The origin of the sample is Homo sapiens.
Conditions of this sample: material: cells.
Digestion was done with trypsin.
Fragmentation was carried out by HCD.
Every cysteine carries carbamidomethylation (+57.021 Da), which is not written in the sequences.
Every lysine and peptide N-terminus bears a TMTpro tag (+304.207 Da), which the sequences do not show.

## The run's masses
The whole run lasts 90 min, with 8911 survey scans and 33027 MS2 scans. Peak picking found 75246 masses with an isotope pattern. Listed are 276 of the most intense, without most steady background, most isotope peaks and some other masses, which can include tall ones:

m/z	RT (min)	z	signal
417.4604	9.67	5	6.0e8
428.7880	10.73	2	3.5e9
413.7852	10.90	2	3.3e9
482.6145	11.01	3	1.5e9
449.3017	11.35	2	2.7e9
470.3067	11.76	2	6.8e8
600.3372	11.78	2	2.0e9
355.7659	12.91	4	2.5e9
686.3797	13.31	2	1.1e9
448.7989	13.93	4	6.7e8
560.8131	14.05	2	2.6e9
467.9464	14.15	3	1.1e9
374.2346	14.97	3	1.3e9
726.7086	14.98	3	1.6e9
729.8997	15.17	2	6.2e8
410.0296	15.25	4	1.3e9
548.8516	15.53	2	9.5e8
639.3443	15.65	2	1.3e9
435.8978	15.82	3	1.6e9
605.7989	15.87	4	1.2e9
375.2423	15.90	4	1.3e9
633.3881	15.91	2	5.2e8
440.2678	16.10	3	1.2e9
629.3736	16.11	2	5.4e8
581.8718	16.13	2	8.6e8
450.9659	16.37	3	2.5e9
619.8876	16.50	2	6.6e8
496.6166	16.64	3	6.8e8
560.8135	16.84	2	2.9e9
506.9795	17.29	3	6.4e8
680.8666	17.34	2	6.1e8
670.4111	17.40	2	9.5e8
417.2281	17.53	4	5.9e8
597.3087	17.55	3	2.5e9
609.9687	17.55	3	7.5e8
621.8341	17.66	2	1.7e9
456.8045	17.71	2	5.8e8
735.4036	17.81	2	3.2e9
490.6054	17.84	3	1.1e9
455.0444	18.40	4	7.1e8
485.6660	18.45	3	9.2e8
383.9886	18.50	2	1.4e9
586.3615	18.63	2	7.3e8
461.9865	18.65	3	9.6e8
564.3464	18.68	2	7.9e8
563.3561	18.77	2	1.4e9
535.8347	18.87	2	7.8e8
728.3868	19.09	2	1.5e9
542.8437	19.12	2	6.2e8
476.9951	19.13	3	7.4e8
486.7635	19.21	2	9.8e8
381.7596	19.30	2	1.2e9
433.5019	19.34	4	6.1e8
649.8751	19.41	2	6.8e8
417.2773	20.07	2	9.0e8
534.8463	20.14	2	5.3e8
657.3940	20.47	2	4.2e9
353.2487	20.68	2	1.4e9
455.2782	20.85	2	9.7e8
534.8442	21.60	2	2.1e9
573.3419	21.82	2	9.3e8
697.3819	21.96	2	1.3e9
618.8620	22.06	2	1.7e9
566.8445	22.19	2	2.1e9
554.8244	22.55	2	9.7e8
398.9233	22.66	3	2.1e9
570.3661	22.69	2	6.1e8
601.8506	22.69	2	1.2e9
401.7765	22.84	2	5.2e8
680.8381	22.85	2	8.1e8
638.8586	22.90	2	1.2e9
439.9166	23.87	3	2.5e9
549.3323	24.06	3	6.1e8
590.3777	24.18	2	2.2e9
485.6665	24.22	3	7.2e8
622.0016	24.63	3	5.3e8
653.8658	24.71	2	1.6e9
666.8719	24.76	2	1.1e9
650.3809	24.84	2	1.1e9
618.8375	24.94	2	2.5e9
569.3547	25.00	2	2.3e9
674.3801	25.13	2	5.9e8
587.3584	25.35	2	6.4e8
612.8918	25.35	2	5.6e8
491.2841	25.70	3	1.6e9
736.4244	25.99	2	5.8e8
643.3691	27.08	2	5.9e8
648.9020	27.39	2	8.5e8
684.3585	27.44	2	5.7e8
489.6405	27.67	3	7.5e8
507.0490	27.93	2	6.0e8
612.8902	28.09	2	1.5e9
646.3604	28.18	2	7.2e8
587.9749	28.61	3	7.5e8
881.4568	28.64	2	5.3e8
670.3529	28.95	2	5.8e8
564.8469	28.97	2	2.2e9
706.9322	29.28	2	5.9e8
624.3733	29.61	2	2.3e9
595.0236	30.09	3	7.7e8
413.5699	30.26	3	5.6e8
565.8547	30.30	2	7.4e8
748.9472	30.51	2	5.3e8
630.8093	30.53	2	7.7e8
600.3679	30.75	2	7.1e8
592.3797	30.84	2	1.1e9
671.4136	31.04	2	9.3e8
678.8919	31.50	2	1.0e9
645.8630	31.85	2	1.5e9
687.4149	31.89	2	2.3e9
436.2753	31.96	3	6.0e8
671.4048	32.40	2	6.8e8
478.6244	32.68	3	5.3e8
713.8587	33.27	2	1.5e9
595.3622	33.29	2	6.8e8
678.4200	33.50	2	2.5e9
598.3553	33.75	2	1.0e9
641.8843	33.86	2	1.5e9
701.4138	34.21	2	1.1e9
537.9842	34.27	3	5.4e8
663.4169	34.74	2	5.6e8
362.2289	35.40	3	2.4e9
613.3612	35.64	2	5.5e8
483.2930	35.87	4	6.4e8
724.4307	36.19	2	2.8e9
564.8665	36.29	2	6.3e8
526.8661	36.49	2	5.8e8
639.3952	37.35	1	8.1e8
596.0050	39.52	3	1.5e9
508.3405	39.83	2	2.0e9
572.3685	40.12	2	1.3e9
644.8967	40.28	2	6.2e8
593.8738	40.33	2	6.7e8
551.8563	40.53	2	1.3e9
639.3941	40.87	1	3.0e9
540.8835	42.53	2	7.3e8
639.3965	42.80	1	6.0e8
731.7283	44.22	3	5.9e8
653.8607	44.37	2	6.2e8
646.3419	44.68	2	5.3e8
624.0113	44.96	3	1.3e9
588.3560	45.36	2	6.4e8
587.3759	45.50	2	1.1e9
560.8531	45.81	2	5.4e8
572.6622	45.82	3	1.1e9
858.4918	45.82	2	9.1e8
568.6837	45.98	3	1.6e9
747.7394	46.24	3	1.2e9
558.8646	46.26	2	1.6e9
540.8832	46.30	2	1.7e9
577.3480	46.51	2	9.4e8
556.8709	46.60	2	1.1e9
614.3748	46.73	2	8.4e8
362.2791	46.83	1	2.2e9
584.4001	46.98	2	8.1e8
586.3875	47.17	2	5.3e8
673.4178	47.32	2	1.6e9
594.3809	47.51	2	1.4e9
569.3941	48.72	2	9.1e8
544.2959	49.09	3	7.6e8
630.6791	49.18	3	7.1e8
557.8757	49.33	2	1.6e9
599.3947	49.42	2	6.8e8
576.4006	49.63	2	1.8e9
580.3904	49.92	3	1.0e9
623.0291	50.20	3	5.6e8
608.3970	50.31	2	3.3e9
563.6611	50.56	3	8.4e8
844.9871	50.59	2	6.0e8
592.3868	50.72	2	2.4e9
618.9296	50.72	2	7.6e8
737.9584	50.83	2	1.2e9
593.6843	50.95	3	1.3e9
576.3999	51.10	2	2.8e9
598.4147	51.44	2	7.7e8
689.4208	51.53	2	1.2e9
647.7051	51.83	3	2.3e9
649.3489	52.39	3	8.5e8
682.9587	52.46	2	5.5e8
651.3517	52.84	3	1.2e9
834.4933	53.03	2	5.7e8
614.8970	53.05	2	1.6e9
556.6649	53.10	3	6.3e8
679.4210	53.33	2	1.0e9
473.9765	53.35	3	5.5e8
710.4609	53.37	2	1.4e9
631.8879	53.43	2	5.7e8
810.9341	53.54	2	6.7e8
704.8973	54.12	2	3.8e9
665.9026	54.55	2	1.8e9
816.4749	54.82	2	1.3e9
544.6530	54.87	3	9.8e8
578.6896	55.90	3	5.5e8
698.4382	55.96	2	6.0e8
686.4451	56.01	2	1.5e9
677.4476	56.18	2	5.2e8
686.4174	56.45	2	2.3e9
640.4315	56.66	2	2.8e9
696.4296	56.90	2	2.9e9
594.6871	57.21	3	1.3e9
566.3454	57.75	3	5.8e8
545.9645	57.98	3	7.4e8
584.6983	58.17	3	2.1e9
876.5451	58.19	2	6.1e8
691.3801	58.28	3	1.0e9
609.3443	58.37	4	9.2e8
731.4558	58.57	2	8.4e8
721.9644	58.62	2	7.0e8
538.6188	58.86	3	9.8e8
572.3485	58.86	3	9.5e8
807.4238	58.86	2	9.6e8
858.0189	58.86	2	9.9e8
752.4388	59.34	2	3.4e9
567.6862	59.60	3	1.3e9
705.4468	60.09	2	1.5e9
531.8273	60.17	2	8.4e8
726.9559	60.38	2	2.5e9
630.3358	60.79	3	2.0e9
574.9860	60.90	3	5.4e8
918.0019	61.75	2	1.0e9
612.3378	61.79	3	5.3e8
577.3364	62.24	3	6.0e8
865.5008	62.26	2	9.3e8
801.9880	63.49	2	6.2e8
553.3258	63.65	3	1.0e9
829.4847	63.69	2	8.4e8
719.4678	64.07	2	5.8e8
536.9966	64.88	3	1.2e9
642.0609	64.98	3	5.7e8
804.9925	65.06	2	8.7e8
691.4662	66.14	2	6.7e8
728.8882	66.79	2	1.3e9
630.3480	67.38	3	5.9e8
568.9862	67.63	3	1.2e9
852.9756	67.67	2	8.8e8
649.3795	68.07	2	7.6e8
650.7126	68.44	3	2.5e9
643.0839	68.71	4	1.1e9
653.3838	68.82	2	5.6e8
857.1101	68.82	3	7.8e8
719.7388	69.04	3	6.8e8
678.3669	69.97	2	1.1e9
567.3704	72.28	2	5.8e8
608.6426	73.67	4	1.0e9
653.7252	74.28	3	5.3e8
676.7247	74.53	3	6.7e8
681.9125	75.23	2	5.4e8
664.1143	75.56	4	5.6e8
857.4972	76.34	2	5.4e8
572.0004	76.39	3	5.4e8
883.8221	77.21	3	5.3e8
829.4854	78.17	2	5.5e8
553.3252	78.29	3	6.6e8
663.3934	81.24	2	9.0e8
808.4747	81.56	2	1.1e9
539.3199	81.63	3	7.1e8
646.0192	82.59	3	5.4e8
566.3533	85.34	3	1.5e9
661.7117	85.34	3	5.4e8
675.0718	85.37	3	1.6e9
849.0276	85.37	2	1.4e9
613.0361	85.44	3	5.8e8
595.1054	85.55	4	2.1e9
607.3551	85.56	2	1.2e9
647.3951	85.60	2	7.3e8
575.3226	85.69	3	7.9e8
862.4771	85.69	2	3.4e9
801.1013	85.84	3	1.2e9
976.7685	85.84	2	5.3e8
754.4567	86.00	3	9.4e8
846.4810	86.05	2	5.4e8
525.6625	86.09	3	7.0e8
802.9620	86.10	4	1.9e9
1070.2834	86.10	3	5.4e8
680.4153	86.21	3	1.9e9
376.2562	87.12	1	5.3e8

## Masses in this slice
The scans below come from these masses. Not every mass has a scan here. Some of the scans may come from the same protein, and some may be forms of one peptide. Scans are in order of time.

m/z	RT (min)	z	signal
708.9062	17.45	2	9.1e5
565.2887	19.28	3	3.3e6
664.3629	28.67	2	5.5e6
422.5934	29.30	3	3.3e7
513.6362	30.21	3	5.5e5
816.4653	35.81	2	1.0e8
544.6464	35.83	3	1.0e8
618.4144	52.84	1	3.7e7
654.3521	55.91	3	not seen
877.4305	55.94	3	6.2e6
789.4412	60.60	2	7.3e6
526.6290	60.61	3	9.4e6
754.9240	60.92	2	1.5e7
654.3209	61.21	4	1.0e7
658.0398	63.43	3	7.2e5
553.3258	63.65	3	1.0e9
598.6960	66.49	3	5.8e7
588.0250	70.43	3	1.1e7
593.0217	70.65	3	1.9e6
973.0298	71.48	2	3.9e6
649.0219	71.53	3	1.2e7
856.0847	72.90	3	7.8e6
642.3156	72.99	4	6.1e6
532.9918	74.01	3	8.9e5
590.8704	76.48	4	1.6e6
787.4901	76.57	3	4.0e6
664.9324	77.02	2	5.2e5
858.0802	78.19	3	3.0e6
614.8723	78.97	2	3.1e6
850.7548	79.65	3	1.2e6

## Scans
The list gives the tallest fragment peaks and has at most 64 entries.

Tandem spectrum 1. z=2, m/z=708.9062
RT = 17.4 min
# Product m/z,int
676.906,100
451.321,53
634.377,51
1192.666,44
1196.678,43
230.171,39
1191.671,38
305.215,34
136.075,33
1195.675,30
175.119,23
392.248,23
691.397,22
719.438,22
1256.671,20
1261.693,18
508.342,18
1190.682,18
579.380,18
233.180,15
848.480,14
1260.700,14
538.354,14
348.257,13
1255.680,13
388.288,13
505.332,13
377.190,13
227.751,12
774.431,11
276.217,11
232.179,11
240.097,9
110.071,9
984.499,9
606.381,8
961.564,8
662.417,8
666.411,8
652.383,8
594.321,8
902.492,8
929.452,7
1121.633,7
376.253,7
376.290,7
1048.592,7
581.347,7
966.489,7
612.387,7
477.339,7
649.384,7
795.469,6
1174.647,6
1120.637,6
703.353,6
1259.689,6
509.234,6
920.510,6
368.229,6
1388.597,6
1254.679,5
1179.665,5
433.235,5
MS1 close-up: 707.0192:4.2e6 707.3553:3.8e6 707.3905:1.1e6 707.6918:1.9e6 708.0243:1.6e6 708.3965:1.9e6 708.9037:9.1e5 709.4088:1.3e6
Annotated peaks:
676.906  parent-CH4SO^2
451.321  y1
634.377  b3
305.215  whole tag
392.248  b1
691.397  b4
719.438  y4-CH4SO
579.380  y2
848.480  y5-CH4SO
505.332  b2
774.431  b5-CH4SO
606.381  a3
961.564  y6-CH4SO
662.417  y3-CH4SO
902.492  b6-CH4SO
966.489  b6
477.339  a2
Ranked matches:
* SLEGM[+15.9949]QK - 99%

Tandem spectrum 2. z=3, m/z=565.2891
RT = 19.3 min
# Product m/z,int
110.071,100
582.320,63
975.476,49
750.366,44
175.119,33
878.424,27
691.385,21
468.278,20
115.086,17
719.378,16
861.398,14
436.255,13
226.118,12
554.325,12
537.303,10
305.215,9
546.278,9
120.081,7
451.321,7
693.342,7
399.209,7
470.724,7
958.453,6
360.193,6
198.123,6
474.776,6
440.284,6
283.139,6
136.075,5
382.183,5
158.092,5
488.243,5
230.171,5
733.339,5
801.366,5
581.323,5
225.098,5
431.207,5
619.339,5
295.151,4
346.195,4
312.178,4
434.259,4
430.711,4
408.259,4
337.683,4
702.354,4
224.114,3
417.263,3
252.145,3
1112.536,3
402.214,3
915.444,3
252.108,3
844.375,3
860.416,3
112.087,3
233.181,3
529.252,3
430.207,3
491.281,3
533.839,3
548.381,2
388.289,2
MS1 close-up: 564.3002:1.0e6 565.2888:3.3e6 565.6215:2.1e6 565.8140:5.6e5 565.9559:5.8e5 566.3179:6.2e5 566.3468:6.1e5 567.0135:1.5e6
Annotated peaks:
110.071  immonium H
582.320  b2
975.476  y8
750.366  y6
175.119  y1
878.424  y7
691.385  a3
468.278  b1
719.378  b3
861.398  y7-NH3
226.118  internal PQ
554.325  a2
305.215  whole tag
546.278  y4
120.081  immonium F
693.342  y5
399.209  y3
958.453  y8-NH3
360.193  b3^2
198.123  internal PQ-CO
440.284  a1
283.139  internal PQG
136.075  immonium Y
382.183  y3-NH3
158.092  y1-NH3
488.243  y8^2
733.339  y6-NH3
225.098  internal SH
431.207  y7-NH3^2
295.151  y2-NH3
312.178  y2
430.711  y7-H2O^2
702.354  b3-NH3
224.114  internal NH-CO
1112.536  y9
252.108  internal NH
860.416  y7-H2O
112.087  immonium R-NH3
529.252  y4-NH3
430.207  internal PQGF
Ranked matches:
* YNHPQGFFSHR - 99%

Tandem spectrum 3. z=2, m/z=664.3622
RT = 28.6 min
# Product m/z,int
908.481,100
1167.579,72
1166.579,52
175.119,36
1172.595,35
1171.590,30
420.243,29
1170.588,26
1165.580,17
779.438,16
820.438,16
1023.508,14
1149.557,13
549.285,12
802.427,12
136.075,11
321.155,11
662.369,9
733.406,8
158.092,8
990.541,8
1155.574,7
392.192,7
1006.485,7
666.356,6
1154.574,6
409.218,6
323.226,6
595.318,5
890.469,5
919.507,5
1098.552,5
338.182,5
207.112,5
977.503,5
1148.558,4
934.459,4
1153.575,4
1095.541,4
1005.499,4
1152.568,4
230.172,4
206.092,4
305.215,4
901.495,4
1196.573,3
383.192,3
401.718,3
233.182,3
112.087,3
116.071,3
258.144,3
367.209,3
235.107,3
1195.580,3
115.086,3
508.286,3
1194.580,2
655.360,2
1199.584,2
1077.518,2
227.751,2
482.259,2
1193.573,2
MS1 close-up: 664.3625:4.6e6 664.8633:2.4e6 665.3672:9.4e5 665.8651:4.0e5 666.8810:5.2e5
Annotated peaks:
908.481  y8
175.119  y1
420.243  b1
779.438  y7
820.438  b5
549.285  b2
802.427  b5-H2O
136.075  immonium Y
321.155  y2-NH3
662.369  b3
733.406  b4
158.092  y1-NH3
990.541  b7
392.192  y3-NH3
666.356  y6
409.218  y3
595.318  y5
890.469  y8-H2O
919.507  b6
338.182  y2
207.112  internal AY-CO
305.215  whole tag
901.495  b6-H2O
112.087  immonium R-NH3
258.144  internal ASV
235.107  internal AY
508.286  y4
655.360  parent-H2O^2
Ranked matches:
* N[+0.9840]EIASVAYR - 99%

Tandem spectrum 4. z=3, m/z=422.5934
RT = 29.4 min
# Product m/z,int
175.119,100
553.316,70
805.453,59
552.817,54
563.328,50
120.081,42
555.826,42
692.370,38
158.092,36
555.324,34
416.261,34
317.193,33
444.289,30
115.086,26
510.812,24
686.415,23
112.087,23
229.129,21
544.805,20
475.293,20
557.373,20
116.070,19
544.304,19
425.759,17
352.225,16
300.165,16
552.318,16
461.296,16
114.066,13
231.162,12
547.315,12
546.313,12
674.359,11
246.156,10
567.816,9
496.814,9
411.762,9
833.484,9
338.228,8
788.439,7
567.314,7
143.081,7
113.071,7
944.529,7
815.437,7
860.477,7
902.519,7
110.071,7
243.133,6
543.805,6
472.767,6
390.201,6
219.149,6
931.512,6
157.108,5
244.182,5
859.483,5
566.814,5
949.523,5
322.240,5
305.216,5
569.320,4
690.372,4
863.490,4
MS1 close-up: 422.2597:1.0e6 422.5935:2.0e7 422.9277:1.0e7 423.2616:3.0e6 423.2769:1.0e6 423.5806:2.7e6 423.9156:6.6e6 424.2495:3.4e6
Annotated peaks:
175.119  y1
805.453  y7
563.328  y5
120.081  immonium F
692.370  y6
158.092  y1-NH3
416.261  y4
317.193  y3
115.086  internal AA-CO
510.812  b6^2
686.415  b3-NH3
112.087  immonium R-NH3
229.129  y2-NH3
475.293  b5^2
557.373  b2-NH3
425.759  b4^2
352.225  b3^2
300.165  y3-NH3
231.162  b1^2
674.359  y6-H2O
246.156  y2
833.484  b4-NH3
143.081  internal AA
243.133  internal LE
390.201  internal LEF
157.108  y1-H2O
305.216  whole tag
Ranked matches:
* RLEFVAAR - 99%

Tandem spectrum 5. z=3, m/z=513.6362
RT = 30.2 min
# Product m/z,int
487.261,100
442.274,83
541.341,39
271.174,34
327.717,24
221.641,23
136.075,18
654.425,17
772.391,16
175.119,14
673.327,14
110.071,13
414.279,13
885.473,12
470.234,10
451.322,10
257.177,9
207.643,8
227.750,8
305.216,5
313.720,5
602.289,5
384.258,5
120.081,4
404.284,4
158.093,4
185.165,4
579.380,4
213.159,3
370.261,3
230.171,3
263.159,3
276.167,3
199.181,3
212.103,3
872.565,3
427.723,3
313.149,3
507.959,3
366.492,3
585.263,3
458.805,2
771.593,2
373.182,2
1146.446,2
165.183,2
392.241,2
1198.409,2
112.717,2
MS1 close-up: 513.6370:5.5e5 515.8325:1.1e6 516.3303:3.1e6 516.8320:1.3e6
Annotated peaks:
487.261  y4
442.274  b1
541.341  b2
271.174  b2^2
327.717  b3^2
221.641  b1^2
654.425  b3
772.391  y7
175.119  y1
673.327  y6
110.071  immonium H
414.279  a1
885.473  y8
470.234  y4-NH3
305.216  whole tag
602.289  y5
384.258  b4^2
158.093  y1-NH3
185.165  internal VL-CO
213.159  internal VL
276.167  y2
212.103  internal PN
313.149  internal PNT
507.959  parent-NH3^3
585.263  y5-NH3
373.182  y3-NH3
Ranked matches:
* HVLIVADPNTR - 99%

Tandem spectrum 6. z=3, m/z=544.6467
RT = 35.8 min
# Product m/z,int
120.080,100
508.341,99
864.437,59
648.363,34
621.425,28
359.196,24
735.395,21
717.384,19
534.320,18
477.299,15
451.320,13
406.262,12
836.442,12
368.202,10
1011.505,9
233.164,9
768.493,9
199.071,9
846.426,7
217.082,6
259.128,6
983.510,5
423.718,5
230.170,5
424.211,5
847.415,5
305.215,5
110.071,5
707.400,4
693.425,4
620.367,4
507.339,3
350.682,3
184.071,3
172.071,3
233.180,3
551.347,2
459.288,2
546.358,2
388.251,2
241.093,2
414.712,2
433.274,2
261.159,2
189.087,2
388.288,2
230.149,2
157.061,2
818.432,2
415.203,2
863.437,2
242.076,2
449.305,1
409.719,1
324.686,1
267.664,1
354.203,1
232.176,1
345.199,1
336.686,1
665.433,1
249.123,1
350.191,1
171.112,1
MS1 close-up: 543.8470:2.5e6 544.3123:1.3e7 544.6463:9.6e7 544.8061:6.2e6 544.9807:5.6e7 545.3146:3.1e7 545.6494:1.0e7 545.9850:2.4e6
Annotated peaks:
120.080  immonium F
508.341  y2
864.437  b6
648.363  b4
621.425  y3
735.395  b5
717.384  b5-H2O
534.320  b3
477.299  b2
451.320  y1
406.262  b1
836.442  a6
1011.505  b7
233.164  internal FL-CO
768.493  y4
199.071  internal SE-H2O
846.426  b6-H2O
217.082  internal SE
983.510  a7
847.415  b6-NH3
305.215  whole tag
707.400  a5
620.367  a4
172.071  internal GN
459.288  b2-H2O
261.159  internal FL
189.087  internal SE-CO
449.305  a2
171.112  internal LG
Ranked matches:
* TAGNSEFLGK - 99%

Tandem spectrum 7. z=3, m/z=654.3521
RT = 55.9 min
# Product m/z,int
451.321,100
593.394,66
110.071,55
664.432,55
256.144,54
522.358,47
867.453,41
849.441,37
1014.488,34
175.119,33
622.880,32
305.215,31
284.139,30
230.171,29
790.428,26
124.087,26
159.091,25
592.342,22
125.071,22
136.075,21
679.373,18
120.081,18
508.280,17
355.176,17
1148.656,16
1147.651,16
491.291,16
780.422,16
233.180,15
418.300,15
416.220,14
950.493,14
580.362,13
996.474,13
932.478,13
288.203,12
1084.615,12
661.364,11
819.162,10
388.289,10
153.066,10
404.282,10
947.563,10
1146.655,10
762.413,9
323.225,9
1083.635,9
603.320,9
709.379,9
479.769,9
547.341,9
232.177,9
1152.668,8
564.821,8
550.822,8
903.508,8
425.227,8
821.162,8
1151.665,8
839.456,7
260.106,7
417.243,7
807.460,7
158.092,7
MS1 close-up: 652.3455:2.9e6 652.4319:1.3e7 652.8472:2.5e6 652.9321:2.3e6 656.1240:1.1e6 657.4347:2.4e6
Annotated peaks:
451.321  y1
593.394  y3
664.432  y4
256.144  internal PW-CO
522.358  y2
867.453  b5
849.441  b5-H2O
1014.488  b6
305.215  whole tag
284.139  internal PW
159.091  immonium W
592.342  b2
679.373  b3
355.176  internal PWA
491.291  b1
780.422  b4
950.493  b6-CH4SO
996.474  b6-H2O
661.364  b3-H2O
947.563  y6
762.413  b4-H2O
839.456  a5
417.243  y5-NH3^2
Ranked matches:
* WTSTSM[+15.9949]PWAAAK - 99%

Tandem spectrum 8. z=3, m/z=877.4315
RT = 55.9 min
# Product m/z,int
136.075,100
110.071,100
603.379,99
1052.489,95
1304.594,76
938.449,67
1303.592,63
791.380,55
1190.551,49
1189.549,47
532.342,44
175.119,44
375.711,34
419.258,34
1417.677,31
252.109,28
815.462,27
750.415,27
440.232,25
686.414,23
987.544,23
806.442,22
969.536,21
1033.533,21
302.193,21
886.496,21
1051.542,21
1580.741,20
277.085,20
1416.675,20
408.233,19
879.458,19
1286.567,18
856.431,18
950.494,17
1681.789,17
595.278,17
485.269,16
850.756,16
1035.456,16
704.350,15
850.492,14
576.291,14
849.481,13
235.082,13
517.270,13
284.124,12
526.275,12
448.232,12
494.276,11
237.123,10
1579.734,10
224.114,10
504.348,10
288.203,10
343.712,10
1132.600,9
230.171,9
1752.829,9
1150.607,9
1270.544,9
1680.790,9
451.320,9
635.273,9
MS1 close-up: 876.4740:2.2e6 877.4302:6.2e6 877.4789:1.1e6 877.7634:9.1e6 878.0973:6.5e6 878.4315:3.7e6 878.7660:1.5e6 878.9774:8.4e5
Annotated peaks:
136.075  immonium Y
110.071  immonium H
603.379  b3
1052.489  y8
1304.594  y10+i
938.449  y7
1303.592  y10
791.380  y6
1190.551  y9+i
1189.549  y9
532.342  b2
175.119  y1
419.258  b1
1417.677  y11+i
252.109  internal NH
815.462  b5-CH4SO
750.415  b4
686.414  b4-CH4SO
987.544  b7-CH4SO
1033.533  b7-H2O
886.496  b6-CH4SO
1051.542  b7
277.085  internal M[+15.9949]E
1416.675  y11
879.458  b5
1286.567  y10-NH3
950.494  b6
1681.789  y13+i
595.278  y9^2
1035.456  y8-NH3
704.350  y5
576.291  y4
448.232  y3
1579.734  y12
224.114  internal NH-CO
504.348  a2
288.203  y2
1150.607  b8-CH4SO
1680.790  y13
Ranked matches:
* NLAM[+15.9949]EATYINHNFSQQCLR - 99%

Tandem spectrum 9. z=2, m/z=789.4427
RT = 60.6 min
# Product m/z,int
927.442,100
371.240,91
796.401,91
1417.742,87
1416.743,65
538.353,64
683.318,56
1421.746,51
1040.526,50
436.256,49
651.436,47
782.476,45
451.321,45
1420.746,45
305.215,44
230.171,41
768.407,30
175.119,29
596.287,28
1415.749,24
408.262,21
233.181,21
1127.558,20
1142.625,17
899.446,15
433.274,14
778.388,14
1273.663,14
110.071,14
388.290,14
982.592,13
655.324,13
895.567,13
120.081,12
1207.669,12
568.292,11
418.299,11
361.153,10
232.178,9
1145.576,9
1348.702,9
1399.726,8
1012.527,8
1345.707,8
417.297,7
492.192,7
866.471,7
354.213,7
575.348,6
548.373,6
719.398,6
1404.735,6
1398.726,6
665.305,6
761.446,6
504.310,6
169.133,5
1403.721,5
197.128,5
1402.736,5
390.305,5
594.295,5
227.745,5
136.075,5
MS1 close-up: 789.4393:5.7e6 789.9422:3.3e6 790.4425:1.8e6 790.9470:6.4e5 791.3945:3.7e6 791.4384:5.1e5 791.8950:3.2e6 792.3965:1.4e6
Annotated peaks:
927.442  b5
796.401  b4
538.353  y2
683.318  b3
1040.526  b6
436.256  b1
651.436  y3
782.476  y4
451.321  y1
305.215  whole tag
768.407  a4
596.287  b2
408.262  a1
1127.558  b7
1142.625  y7
899.446  a5
778.388  b4-H2O
982.592  y6
655.324  a3
895.567  y5
568.292  a2
361.153  internal CSL
1012.527  a6
492.192  internal CSLM
665.305  b3-H2O
Ranked matches:
* MCSLMLSK - 99%

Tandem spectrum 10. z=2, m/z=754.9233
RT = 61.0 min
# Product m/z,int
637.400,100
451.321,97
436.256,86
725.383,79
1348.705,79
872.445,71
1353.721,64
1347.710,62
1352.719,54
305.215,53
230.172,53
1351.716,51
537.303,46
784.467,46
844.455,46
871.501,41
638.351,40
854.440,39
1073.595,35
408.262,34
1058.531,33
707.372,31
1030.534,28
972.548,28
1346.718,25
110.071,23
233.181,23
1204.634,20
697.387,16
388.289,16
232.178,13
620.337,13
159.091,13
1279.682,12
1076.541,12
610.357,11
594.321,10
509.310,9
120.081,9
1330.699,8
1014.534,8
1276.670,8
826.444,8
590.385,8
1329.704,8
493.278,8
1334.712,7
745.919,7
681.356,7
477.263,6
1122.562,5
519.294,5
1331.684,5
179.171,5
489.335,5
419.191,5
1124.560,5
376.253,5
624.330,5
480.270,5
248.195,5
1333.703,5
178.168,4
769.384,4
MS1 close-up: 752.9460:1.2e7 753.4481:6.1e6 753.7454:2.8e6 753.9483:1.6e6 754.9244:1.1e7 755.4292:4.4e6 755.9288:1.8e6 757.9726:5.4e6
Annotated peaks:
637.400  y2
451.321  y1
436.256  b1
725.383  b4
872.445  b5
305.215  whole tag
537.303  b2
784.467  y3
844.455  a5
871.501  y4
638.351  b3
854.440  b5-H2O
1073.595  y6
408.262  a1
1058.531  b6
707.372  b4-H2O
1030.534  a6
972.548  y5
697.387  a4
620.337  b3-H2O
159.091  immonium W
610.357  a3
509.310  a2
120.081  immonium F
745.919  parent-H2O^2
519.294  b2-H2O
Ranked matches:
* MTTSFWK - 99%

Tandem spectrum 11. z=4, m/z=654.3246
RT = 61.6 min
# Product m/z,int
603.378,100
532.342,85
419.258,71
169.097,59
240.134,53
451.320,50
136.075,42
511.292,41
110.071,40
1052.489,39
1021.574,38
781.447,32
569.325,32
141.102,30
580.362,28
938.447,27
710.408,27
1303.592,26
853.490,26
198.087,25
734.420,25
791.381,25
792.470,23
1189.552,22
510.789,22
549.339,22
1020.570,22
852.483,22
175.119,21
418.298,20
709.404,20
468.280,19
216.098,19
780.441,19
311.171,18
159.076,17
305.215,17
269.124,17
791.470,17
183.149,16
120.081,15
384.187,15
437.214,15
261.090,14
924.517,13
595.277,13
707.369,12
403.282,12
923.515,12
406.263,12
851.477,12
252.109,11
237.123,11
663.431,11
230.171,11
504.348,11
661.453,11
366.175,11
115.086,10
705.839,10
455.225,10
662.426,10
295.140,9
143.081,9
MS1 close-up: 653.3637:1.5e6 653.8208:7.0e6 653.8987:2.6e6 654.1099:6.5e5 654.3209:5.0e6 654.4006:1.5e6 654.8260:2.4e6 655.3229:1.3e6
Relative to scan 8, this peptide measures about 16.00 Da lighter. Shared peaks include that scan's b3, y1, y6, y7, y8, y9, y9^2 and y10. Shifted by that mass: scan 8's b4 to 734.420.
Annotated peaks:
603.378  b3
532.342  b2
419.258  b1
136.075  immonium Y
110.071  immonium H
1052.489  y8
938.447  y7
1303.592  y10
734.420  b4
791.381  y6
1189.552  y9
175.119  y1
305.215  whole tag
120.081  immonium F
595.277  y9^2
504.348  a2
Ranked matches:
* NLAMEATYINHNFSQQCLR - 99%

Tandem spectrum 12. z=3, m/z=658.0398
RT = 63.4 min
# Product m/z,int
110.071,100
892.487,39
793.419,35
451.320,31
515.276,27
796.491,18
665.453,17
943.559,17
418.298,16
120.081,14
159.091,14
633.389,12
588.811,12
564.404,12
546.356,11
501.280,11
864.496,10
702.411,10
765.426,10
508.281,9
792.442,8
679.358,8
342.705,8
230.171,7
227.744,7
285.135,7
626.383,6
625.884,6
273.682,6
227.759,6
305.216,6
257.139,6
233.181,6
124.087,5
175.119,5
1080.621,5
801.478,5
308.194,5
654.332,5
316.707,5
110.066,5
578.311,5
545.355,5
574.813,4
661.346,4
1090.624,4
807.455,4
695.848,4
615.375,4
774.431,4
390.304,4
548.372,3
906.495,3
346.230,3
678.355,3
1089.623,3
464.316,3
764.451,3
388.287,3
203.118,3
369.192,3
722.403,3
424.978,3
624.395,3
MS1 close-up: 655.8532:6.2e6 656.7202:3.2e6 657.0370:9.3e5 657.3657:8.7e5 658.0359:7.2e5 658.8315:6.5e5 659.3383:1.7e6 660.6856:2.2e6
Annotated peaks:
110.071  immonium H
892.487  b5
793.419  b4
451.320  y1
515.276  b6^2
796.491  y4
665.453  y3
943.559  y5
418.298  b1
120.081  immonium F
633.389  b3
588.811  b7^2
564.404  y2
546.356  b2
864.496  a5
765.426  a4
285.135  internal HF
305.216  whole tag
257.139  internal HF-CO
1080.621  y6
654.332  b8^2
695.848  b9-H2O^2
615.375  b3-H2O
390.304  a1
Ranked matches:
* IQSCVHFMTLK - 99%

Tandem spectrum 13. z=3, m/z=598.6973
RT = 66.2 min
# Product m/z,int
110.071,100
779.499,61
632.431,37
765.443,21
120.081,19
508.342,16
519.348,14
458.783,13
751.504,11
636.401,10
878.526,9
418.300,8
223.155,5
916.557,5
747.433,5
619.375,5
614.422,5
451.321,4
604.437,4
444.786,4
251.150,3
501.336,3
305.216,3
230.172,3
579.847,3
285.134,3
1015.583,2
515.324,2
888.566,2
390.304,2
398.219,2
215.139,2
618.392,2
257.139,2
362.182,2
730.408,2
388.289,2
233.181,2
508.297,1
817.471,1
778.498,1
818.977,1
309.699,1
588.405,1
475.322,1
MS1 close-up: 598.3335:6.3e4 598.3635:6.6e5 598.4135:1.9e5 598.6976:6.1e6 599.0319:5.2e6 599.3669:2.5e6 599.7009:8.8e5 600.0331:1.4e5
Annotated peaks:
110.071  immonium H
779.499  b4
632.431  b3
765.443  y4
120.081  immonium F
508.342  y2
519.348  b2
458.783  b5^2
751.504  a4
636.401  y3
878.526  y5
418.300  b1
223.155  internal HI-CO
916.557  b5
747.433  y4-H2O
619.375  y3-NH3
614.422  b3-H2O
451.321  y1
604.437  a3
251.150  internal HI
501.336  b2-H2O
305.216  whole tag
579.847  b7^2
285.134  internal FH
1015.583  y6
515.324  b6^2
888.566  a5
390.304  a1
398.219  internal LFH
215.139  internal TL
618.392  y3-H2O
257.139  internal FH-CO
508.297  y6^2
Ranked matches:
* LTLFHIEQGK - 99%

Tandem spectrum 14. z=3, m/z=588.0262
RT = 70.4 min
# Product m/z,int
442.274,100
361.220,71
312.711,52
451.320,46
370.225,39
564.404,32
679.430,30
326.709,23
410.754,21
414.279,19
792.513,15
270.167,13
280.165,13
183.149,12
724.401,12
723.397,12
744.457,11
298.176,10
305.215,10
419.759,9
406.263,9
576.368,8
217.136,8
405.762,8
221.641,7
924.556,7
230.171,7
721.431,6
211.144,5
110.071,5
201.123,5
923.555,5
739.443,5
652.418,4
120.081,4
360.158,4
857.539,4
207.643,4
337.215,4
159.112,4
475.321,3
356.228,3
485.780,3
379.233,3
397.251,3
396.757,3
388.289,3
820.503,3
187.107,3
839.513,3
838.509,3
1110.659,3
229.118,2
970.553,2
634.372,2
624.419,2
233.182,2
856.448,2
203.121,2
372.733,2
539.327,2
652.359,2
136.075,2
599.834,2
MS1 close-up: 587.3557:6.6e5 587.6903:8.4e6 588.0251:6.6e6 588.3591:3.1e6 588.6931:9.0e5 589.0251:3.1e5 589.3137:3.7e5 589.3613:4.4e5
Annotated peaks:
442.274  b1
361.220  b4-H2O^2
451.320  y1
370.225  b4^2
564.404  y2
679.430  y3
326.709  b3^2
410.754  b5-H2O^2
414.279  a1
792.513  y4
270.167  b2^2
280.165  internal PLS-H2O
183.149  internal PL-CO
298.176  internal PLS
305.215  whole tag
419.759  b5^2
221.641  b1^2
924.556  y5+i
721.431  b4-H2O
211.144  internal PL
110.071  immonium H
201.123  internal LS
923.555  y5
739.443  b4
360.158  internal MLD
159.112  internal SV-CO
396.757  y4^2
820.503  b5-H2O
187.107  internal SV
839.513  b5+i
838.509  b5
229.118  internal LD
624.419  a3
539.327  b2
Ranked matches:
* HPLSVMLDLK selected as M+1 - 99%

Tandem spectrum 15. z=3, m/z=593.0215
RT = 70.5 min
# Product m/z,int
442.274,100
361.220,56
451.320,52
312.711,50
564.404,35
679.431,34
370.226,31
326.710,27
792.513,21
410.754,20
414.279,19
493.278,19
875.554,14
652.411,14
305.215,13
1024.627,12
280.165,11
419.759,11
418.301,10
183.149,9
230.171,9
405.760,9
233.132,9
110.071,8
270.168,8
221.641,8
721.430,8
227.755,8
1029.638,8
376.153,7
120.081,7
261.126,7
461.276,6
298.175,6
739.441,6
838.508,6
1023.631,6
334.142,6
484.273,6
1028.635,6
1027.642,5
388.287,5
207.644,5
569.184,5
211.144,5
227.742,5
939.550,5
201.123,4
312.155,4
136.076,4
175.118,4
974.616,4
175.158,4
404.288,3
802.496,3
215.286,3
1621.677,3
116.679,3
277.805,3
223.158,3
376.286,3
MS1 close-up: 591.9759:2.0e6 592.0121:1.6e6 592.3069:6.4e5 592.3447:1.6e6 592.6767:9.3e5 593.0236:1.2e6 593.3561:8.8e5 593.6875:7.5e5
Annotated peaks:
442.274  b1
361.220  b4-H2O^2
451.320  y1
564.404  y2
679.431  y3
370.226  b4^2
326.710  b3^2
792.513  y4
410.754  b5-H2O^2
414.279  a1
493.278  b6^2
875.554  y5-CH4SO
652.411  b3
305.215  whole tag
280.165  internal PLS-H2O
419.759  b5^2
183.149  internal PL-CO
233.132  internal M[+15.9949]L-CO
110.071  immonium H
270.168  b2^2
221.641  b1^2
721.430  b4-H2O
376.153  internal M[+15.9949]LD
261.126  internal M[+15.9949]L
461.276  y5-H2O^2
298.175  internal PLS
739.441  b4
838.508  b5
334.142  internal SVM[+15.9949]
484.273  b6-H2O^2
211.144  internal PL
939.550  y5
201.123  internal LS
974.616  y6-CH4SO
Ranked matches:
* HPLSVM[+15.9949]LDLK - 99%

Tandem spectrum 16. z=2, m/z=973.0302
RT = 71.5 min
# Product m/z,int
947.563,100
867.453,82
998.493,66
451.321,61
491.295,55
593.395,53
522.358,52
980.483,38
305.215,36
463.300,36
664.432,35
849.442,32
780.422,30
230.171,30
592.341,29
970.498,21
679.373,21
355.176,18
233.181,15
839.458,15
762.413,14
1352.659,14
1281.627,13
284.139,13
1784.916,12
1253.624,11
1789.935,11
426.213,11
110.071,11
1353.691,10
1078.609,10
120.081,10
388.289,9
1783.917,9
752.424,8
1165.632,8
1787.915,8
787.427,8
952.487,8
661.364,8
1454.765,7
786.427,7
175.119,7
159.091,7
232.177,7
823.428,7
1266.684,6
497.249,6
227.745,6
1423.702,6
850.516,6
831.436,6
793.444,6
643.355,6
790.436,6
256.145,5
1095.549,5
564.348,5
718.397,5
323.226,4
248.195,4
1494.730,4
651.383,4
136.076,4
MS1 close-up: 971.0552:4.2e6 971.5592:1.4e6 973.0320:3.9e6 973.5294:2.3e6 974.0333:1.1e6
Against scan 7, this peptide measures about 15.99 Da lighter. The peaks in common include scan 7's b3, b4, b5, y1, y2, y3, y4 and y6. Moved by the same mass: that scan's b6 to 998.493.
Annotated peaks:
947.563  y6
867.453  b5
998.493  b6
451.321  y1
491.295  b1
593.395  y3
522.358  y2
980.483  b6-H2O
305.215  whole tag
463.300  a1
664.432  y4
849.442  b5-H2O
780.422  b4
592.341  b2
970.498  a6
679.373  b3
355.176  internal PWA
839.458  a5
762.413  b4-H2O
1352.659  b9
1281.627  b8
284.139  internal PW
1253.624  a8
426.213  internal PWAA
1078.609  y7
752.424  a4
1165.632  y8
661.364  b3-H2O
1454.765  y11
159.091  immonium W
1266.684  y9
497.249  internal PWAAA
1423.702  b10
850.516  y5
256.145  internal PW-CO
1095.549  b7
564.348  a2
1494.730  b11
651.383  a3
Ranked matches:
* WTSTSMPWAAAK - 99%

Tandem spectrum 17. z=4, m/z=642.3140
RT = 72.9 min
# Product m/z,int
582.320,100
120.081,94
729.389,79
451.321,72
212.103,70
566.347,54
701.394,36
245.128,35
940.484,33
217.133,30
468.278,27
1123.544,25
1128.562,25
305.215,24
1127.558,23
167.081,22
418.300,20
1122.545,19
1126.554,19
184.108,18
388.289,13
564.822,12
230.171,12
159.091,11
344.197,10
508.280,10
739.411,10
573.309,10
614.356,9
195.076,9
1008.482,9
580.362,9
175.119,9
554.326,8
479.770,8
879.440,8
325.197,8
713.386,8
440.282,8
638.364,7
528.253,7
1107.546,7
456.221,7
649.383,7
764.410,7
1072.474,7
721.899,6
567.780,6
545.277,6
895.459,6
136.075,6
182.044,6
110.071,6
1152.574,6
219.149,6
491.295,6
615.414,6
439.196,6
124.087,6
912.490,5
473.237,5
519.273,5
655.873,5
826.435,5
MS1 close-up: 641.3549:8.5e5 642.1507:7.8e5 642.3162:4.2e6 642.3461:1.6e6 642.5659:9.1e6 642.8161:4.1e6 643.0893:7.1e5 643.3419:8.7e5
Annotated peaks:
582.320  b2
120.081  immonium F
729.389  b3
451.321  y1
212.103  internal PN
566.347  y2
701.394  a3
245.128  internal FP
940.484  b5
217.133  internal FP-CO
468.278  b1
305.215  whole tag
184.108  internal PN-CO
344.197  internal PFV
1008.482  y6-CH4SO
554.326  a2
879.440  y5-CH4SO
713.386  y3
440.282  a1
1107.546  y7-CH4SO
456.221  internal FPNP
649.383  y3-CH4SO
764.410  y4-CH4SO
1072.474  y6
136.075  immonium Y
912.490  a5
473.237  internal PFVE
826.435  b4
Ranked matches:
* YNFPNPNPFVEDDM[+15.9949]DK - 99%

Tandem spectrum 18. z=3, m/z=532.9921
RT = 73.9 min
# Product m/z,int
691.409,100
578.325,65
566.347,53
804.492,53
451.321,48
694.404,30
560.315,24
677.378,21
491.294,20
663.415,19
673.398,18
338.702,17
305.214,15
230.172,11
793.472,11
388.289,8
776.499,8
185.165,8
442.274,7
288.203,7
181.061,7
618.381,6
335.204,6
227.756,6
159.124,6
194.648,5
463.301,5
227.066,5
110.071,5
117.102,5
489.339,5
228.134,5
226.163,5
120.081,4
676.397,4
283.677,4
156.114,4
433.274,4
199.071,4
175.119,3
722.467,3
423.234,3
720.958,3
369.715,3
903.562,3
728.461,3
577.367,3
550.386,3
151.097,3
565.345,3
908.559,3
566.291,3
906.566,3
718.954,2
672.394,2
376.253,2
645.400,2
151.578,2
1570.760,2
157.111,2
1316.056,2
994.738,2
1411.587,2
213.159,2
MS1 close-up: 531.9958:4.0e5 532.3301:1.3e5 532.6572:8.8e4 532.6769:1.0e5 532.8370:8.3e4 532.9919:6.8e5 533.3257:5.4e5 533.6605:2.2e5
Annotated peaks:
691.409  b3
578.325  b2
566.347  y2
804.492  b4
451.321  y1
694.404  y3
560.315  b2-H2O
677.378  y3-NH3
491.294  b1
663.415  a3
673.398  b3-H2O
338.702  y3-H2O^2
305.214  whole tag
793.472  y4
776.499  a4
185.165  internal LV-CO
463.301  a1
228.134  internal VQ
226.163  y1^2
676.397  y3-H2O
283.677  y2^2
903.562  b5
213.159  internal LV
Ranked matches:
* WSLLVQDK - 99%

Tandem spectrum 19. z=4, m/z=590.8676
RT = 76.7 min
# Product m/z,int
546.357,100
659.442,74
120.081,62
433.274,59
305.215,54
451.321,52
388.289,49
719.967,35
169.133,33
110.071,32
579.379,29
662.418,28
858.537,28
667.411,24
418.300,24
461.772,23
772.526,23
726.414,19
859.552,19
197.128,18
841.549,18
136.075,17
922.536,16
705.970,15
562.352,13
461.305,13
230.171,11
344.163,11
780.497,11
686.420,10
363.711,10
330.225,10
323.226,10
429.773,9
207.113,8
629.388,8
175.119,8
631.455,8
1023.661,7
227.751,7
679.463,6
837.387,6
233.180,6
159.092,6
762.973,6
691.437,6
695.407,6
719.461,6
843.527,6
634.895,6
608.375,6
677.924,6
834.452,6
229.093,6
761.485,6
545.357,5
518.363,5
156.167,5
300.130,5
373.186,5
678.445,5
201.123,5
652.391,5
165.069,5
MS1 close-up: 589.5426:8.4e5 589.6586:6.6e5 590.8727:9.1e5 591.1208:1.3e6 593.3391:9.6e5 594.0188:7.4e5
Annotated peaks:
546.357  b2
659.442  b3
120.081  immonium F
433.274  b1
305.215  whole tag
451.321  y1
719.967  b7^2
169.133  internal PV-CO
579.379  y2
662.418  y3-CH4SO
858.537  y5-CH4SO
667.411  internal SFK
461.772  y5^2
772.526  b4
726.414  y3
859.552  b5
197.128  internal PV
841.549  b5-H2O
922.536  y5
562.352  y2-NH3
344.163  internal PVM[+15.9949]
780.497  internal LSFK
363.711  y3^2
429.773  y5-CH4SO^2
677.924  y6^2
761.485  y4-CH4SO
518.363  a2
201.123  internal LS
Ranked matches:
* QLLLSFKPVM[+15.9949]QK - 99%

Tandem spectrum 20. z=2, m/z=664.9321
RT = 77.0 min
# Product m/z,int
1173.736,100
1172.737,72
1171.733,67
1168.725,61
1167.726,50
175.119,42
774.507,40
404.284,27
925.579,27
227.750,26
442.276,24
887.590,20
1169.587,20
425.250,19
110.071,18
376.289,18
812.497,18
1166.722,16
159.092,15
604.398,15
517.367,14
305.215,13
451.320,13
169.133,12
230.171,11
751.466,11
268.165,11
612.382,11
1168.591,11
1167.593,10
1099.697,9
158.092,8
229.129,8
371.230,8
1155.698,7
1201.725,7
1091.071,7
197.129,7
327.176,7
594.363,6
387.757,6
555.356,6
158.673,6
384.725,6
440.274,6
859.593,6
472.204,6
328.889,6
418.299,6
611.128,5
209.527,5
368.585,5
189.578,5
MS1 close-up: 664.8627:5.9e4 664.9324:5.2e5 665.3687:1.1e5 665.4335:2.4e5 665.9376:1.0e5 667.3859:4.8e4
Annotated peaks:
175.119  y1
774.507  b5
404.284  b1
925.579  y9
442.276  y4
887.590  b6
425.250  y4-NH3
376.289  a1
812.497  y8
604.398  b3
517.367  b2
305.215  whole tag
268.165  internal GLP
612.382  y6
158.092  y1-NH3
229.129  y2-NH3
371.230  internal LSIG
555.356  y5
859.593  a6
Ranked matches:
* VLSIGLPVAR - 99%

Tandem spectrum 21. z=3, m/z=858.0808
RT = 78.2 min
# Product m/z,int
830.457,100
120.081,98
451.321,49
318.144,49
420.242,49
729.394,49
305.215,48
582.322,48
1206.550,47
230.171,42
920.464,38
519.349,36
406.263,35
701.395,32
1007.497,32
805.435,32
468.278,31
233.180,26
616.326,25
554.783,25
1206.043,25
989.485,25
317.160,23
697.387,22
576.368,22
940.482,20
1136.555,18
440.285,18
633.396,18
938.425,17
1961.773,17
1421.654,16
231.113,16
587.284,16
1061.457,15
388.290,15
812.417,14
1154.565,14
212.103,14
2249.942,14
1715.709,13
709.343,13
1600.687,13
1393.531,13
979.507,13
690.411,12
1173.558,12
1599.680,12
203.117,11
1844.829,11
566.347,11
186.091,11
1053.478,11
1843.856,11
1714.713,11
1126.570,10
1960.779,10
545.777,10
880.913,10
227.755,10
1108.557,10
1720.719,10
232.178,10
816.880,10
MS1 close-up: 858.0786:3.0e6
Compared with scan 17, this peptide measures about 5.99 Da heavier. Shared peaks include that scan's b1, b2, b3, b5, y1 and y2.
Annotated peaks:
120.081  immonium F
451.321  y1
729.394  b3
305.215  whole tag
582.322  b2
701.395  a3
468.278  b1
697.387  y3
940.482  b5
440.285  a1
1421.654  y9
812.417  y4
566.347  y2
1843.856  y13
816.880  y11^2
Ranked matches:
* YNFPNPNPFVEDDMDK, carrying a sodium ion in place of a proton (+21.982 Da) at an undetermined site - 90%

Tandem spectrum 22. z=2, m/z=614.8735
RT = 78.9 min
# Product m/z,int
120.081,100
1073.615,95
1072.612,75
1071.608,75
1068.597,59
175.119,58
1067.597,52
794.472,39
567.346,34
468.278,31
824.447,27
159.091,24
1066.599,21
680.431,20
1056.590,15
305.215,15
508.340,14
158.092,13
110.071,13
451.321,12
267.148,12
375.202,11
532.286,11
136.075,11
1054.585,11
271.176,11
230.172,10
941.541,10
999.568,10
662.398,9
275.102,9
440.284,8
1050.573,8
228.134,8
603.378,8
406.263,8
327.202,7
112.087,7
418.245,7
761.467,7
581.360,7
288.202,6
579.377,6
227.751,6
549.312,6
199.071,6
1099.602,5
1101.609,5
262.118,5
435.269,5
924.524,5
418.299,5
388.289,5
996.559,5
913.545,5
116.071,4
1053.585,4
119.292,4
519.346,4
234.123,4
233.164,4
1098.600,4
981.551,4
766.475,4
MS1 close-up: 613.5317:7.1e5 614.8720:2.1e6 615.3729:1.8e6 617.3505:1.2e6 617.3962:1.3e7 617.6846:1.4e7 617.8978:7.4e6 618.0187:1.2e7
Annotated peaks:
120.081  immonium F
175.119  y1
794.472  b4
567.346  b2
468.278  b1
680.431  b3
305.215  whole tag
158.092  y1-NH3
375.202  internal LNF
532.286  y4-NH3
136.075  immonium Y
271.176  y2-NH3
941.541  b5
662.398  y5
440.284  a1
327.202  internal VLN
112.087  immonium R-NH3
418.245  y3-NH3
761.467  y6
288.202  y2
549.312  y4
435.269  y3
913.545  a5
766.475  a4
Ranked matches:
* YVLNFLR - 99%

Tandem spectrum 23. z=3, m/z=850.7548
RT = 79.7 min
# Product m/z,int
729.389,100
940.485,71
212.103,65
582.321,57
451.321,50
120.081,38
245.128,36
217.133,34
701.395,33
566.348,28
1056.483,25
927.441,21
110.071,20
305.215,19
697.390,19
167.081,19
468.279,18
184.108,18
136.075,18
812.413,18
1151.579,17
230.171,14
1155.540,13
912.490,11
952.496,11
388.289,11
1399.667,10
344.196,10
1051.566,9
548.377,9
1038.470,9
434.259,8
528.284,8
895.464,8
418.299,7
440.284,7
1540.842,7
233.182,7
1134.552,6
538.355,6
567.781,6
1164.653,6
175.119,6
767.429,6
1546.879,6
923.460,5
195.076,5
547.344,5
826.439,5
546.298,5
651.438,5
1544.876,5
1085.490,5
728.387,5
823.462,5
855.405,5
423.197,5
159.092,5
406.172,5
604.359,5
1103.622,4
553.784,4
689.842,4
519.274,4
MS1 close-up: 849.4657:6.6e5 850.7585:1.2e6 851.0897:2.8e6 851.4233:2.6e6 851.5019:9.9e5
Compared with scan 17, the neutral mass is about 15.98 Da lighter. Shared peaks include that scan's b1, b2, b3, b4, b5, y1 and y2. Shifted by that mass: scan 17's y3 to 697.390, y6 to 1056.483.
Annotated peaks:
729.389  b3
940.485  b5
212.103  internal PN
582.321  b2
451.321  y1
120.081  immonium F
245.128  internal FP
217.133  internal FP-CO
701.395  a3
566.348  y2
1056.483  y6
927.441  y5
305.215  whole tag
697.390  y3
468.279  b1
184.108  internal PN-CO
136.075  immonium Y
812.413  y4
1151.579  b7
1155.540  y7
912.490  a5
1399.667  y9
344.196  internal PFV
1038.470  y6-H2O
440.284  a1
1134.552  b7-NH3
923.460  b5-NH3
826.439  b4
423.197  internal PNPN
Ranked matches:
* YNFPNPNPFVEDDMDK - 99%

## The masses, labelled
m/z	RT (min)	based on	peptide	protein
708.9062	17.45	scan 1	SLEGM[+15.9949]QK	ANAPC7
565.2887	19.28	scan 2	YNHPQGFFSHR	THOC5
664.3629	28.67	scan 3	N[+0.9840]EIASVAYR	EIF3D
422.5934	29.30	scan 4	RLEFVAAR	PVR
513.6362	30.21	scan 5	HVLIVADPNTR	NYNRIN
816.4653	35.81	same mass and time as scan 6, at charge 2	TAGNSEFLGK	EIF4G2
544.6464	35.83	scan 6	TAGNSEFLGK	EIF4G2
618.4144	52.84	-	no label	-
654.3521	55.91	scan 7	WTSTSM[+15.9949]PWAAAK	ASRGL1
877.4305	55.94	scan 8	NLAM[+15.9949]EATYINHNFSQQCLR	EIF3D
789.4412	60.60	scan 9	MCSLMLSK	EIF4G2
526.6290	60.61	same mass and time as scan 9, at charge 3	MCSLMLSK	EIF4G2
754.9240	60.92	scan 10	MTTSFWK	MRPL35
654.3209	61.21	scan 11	NLAMEATYINHNFSQQCLR	EIF3D
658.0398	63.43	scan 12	IQSCVHFMTLK	THOC5
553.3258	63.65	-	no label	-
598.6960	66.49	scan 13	LTLFHIEQGK	ASRGL1
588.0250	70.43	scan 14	HPLSVMLDLK selected as M+1	THOC5
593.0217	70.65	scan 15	HPLSVM[+15.9949]LDLK	THOC5
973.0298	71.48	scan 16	WTSTSMPWAAAK	ASRGL1
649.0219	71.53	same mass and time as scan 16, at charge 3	WTSTSMPWAAAK	ASRGL1
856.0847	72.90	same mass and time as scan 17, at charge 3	YNFPNPNPFVEDDM[+15.9949]DK	EIF3D
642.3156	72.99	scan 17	YNFPNPNPFVEDDM[+15.9949]DK	EIF3D
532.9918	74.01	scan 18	WSLLVQDK	NYNRIN
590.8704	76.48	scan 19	QLLLSFKPVM[+15.9949]QK	EIF4G2
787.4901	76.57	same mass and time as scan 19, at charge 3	QLLLSFKPVM[+15.9949]QK	EIF4G2
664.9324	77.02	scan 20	VLSIGLPVAR	MON2
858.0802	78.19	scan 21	YNFPNPNPFVEDDMDK and a sodium ion in place of a proton (+21.982 Da), position not fixed by the fragments	EIF3D
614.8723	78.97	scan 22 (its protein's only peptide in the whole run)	YVLNFLR	KCTD6 (rests on one peptide)
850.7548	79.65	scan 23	YNFPNPNPFVEDDMDK	EIF3D

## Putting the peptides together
- Scans 2, 12, 14 and 15: 3 peptides of THO complex subunit 5 (THOC5, Q13769). These scans cover residues 89-99, 344-353 and 673-683 of its 683 residues.
- Scans 3, 8, 11, 17, 21 and 23: 3 peptides of Eukaryotic translation initiation factor 3 subunit D (EIF3D, O15371). These scans cover residues 311-329 and 335-359 of its 548 residues.
- Scans 5 and 18: 2 peptides of Protein NYNRIN (NYNRIN, Q9P2P1). These scans cover residues 1258-1265 and 1634-1644 of its 1898 residues.
- Scans 6, 9 and 19: 3 peptides of Eukaryotic translation initiation factor 4 gamma 2 (EIF4G2, P78344). These scans cover residues 32-41, 281-288 and 807-818 of its 907 residues.
- Scans 7, 13 and 16: 2 peptides of Isoaspartyl peptidase/L-asparaginase (ASRGL1, Q7L266). These scans cover residues 233-242 and 278-289 of its 308 residues.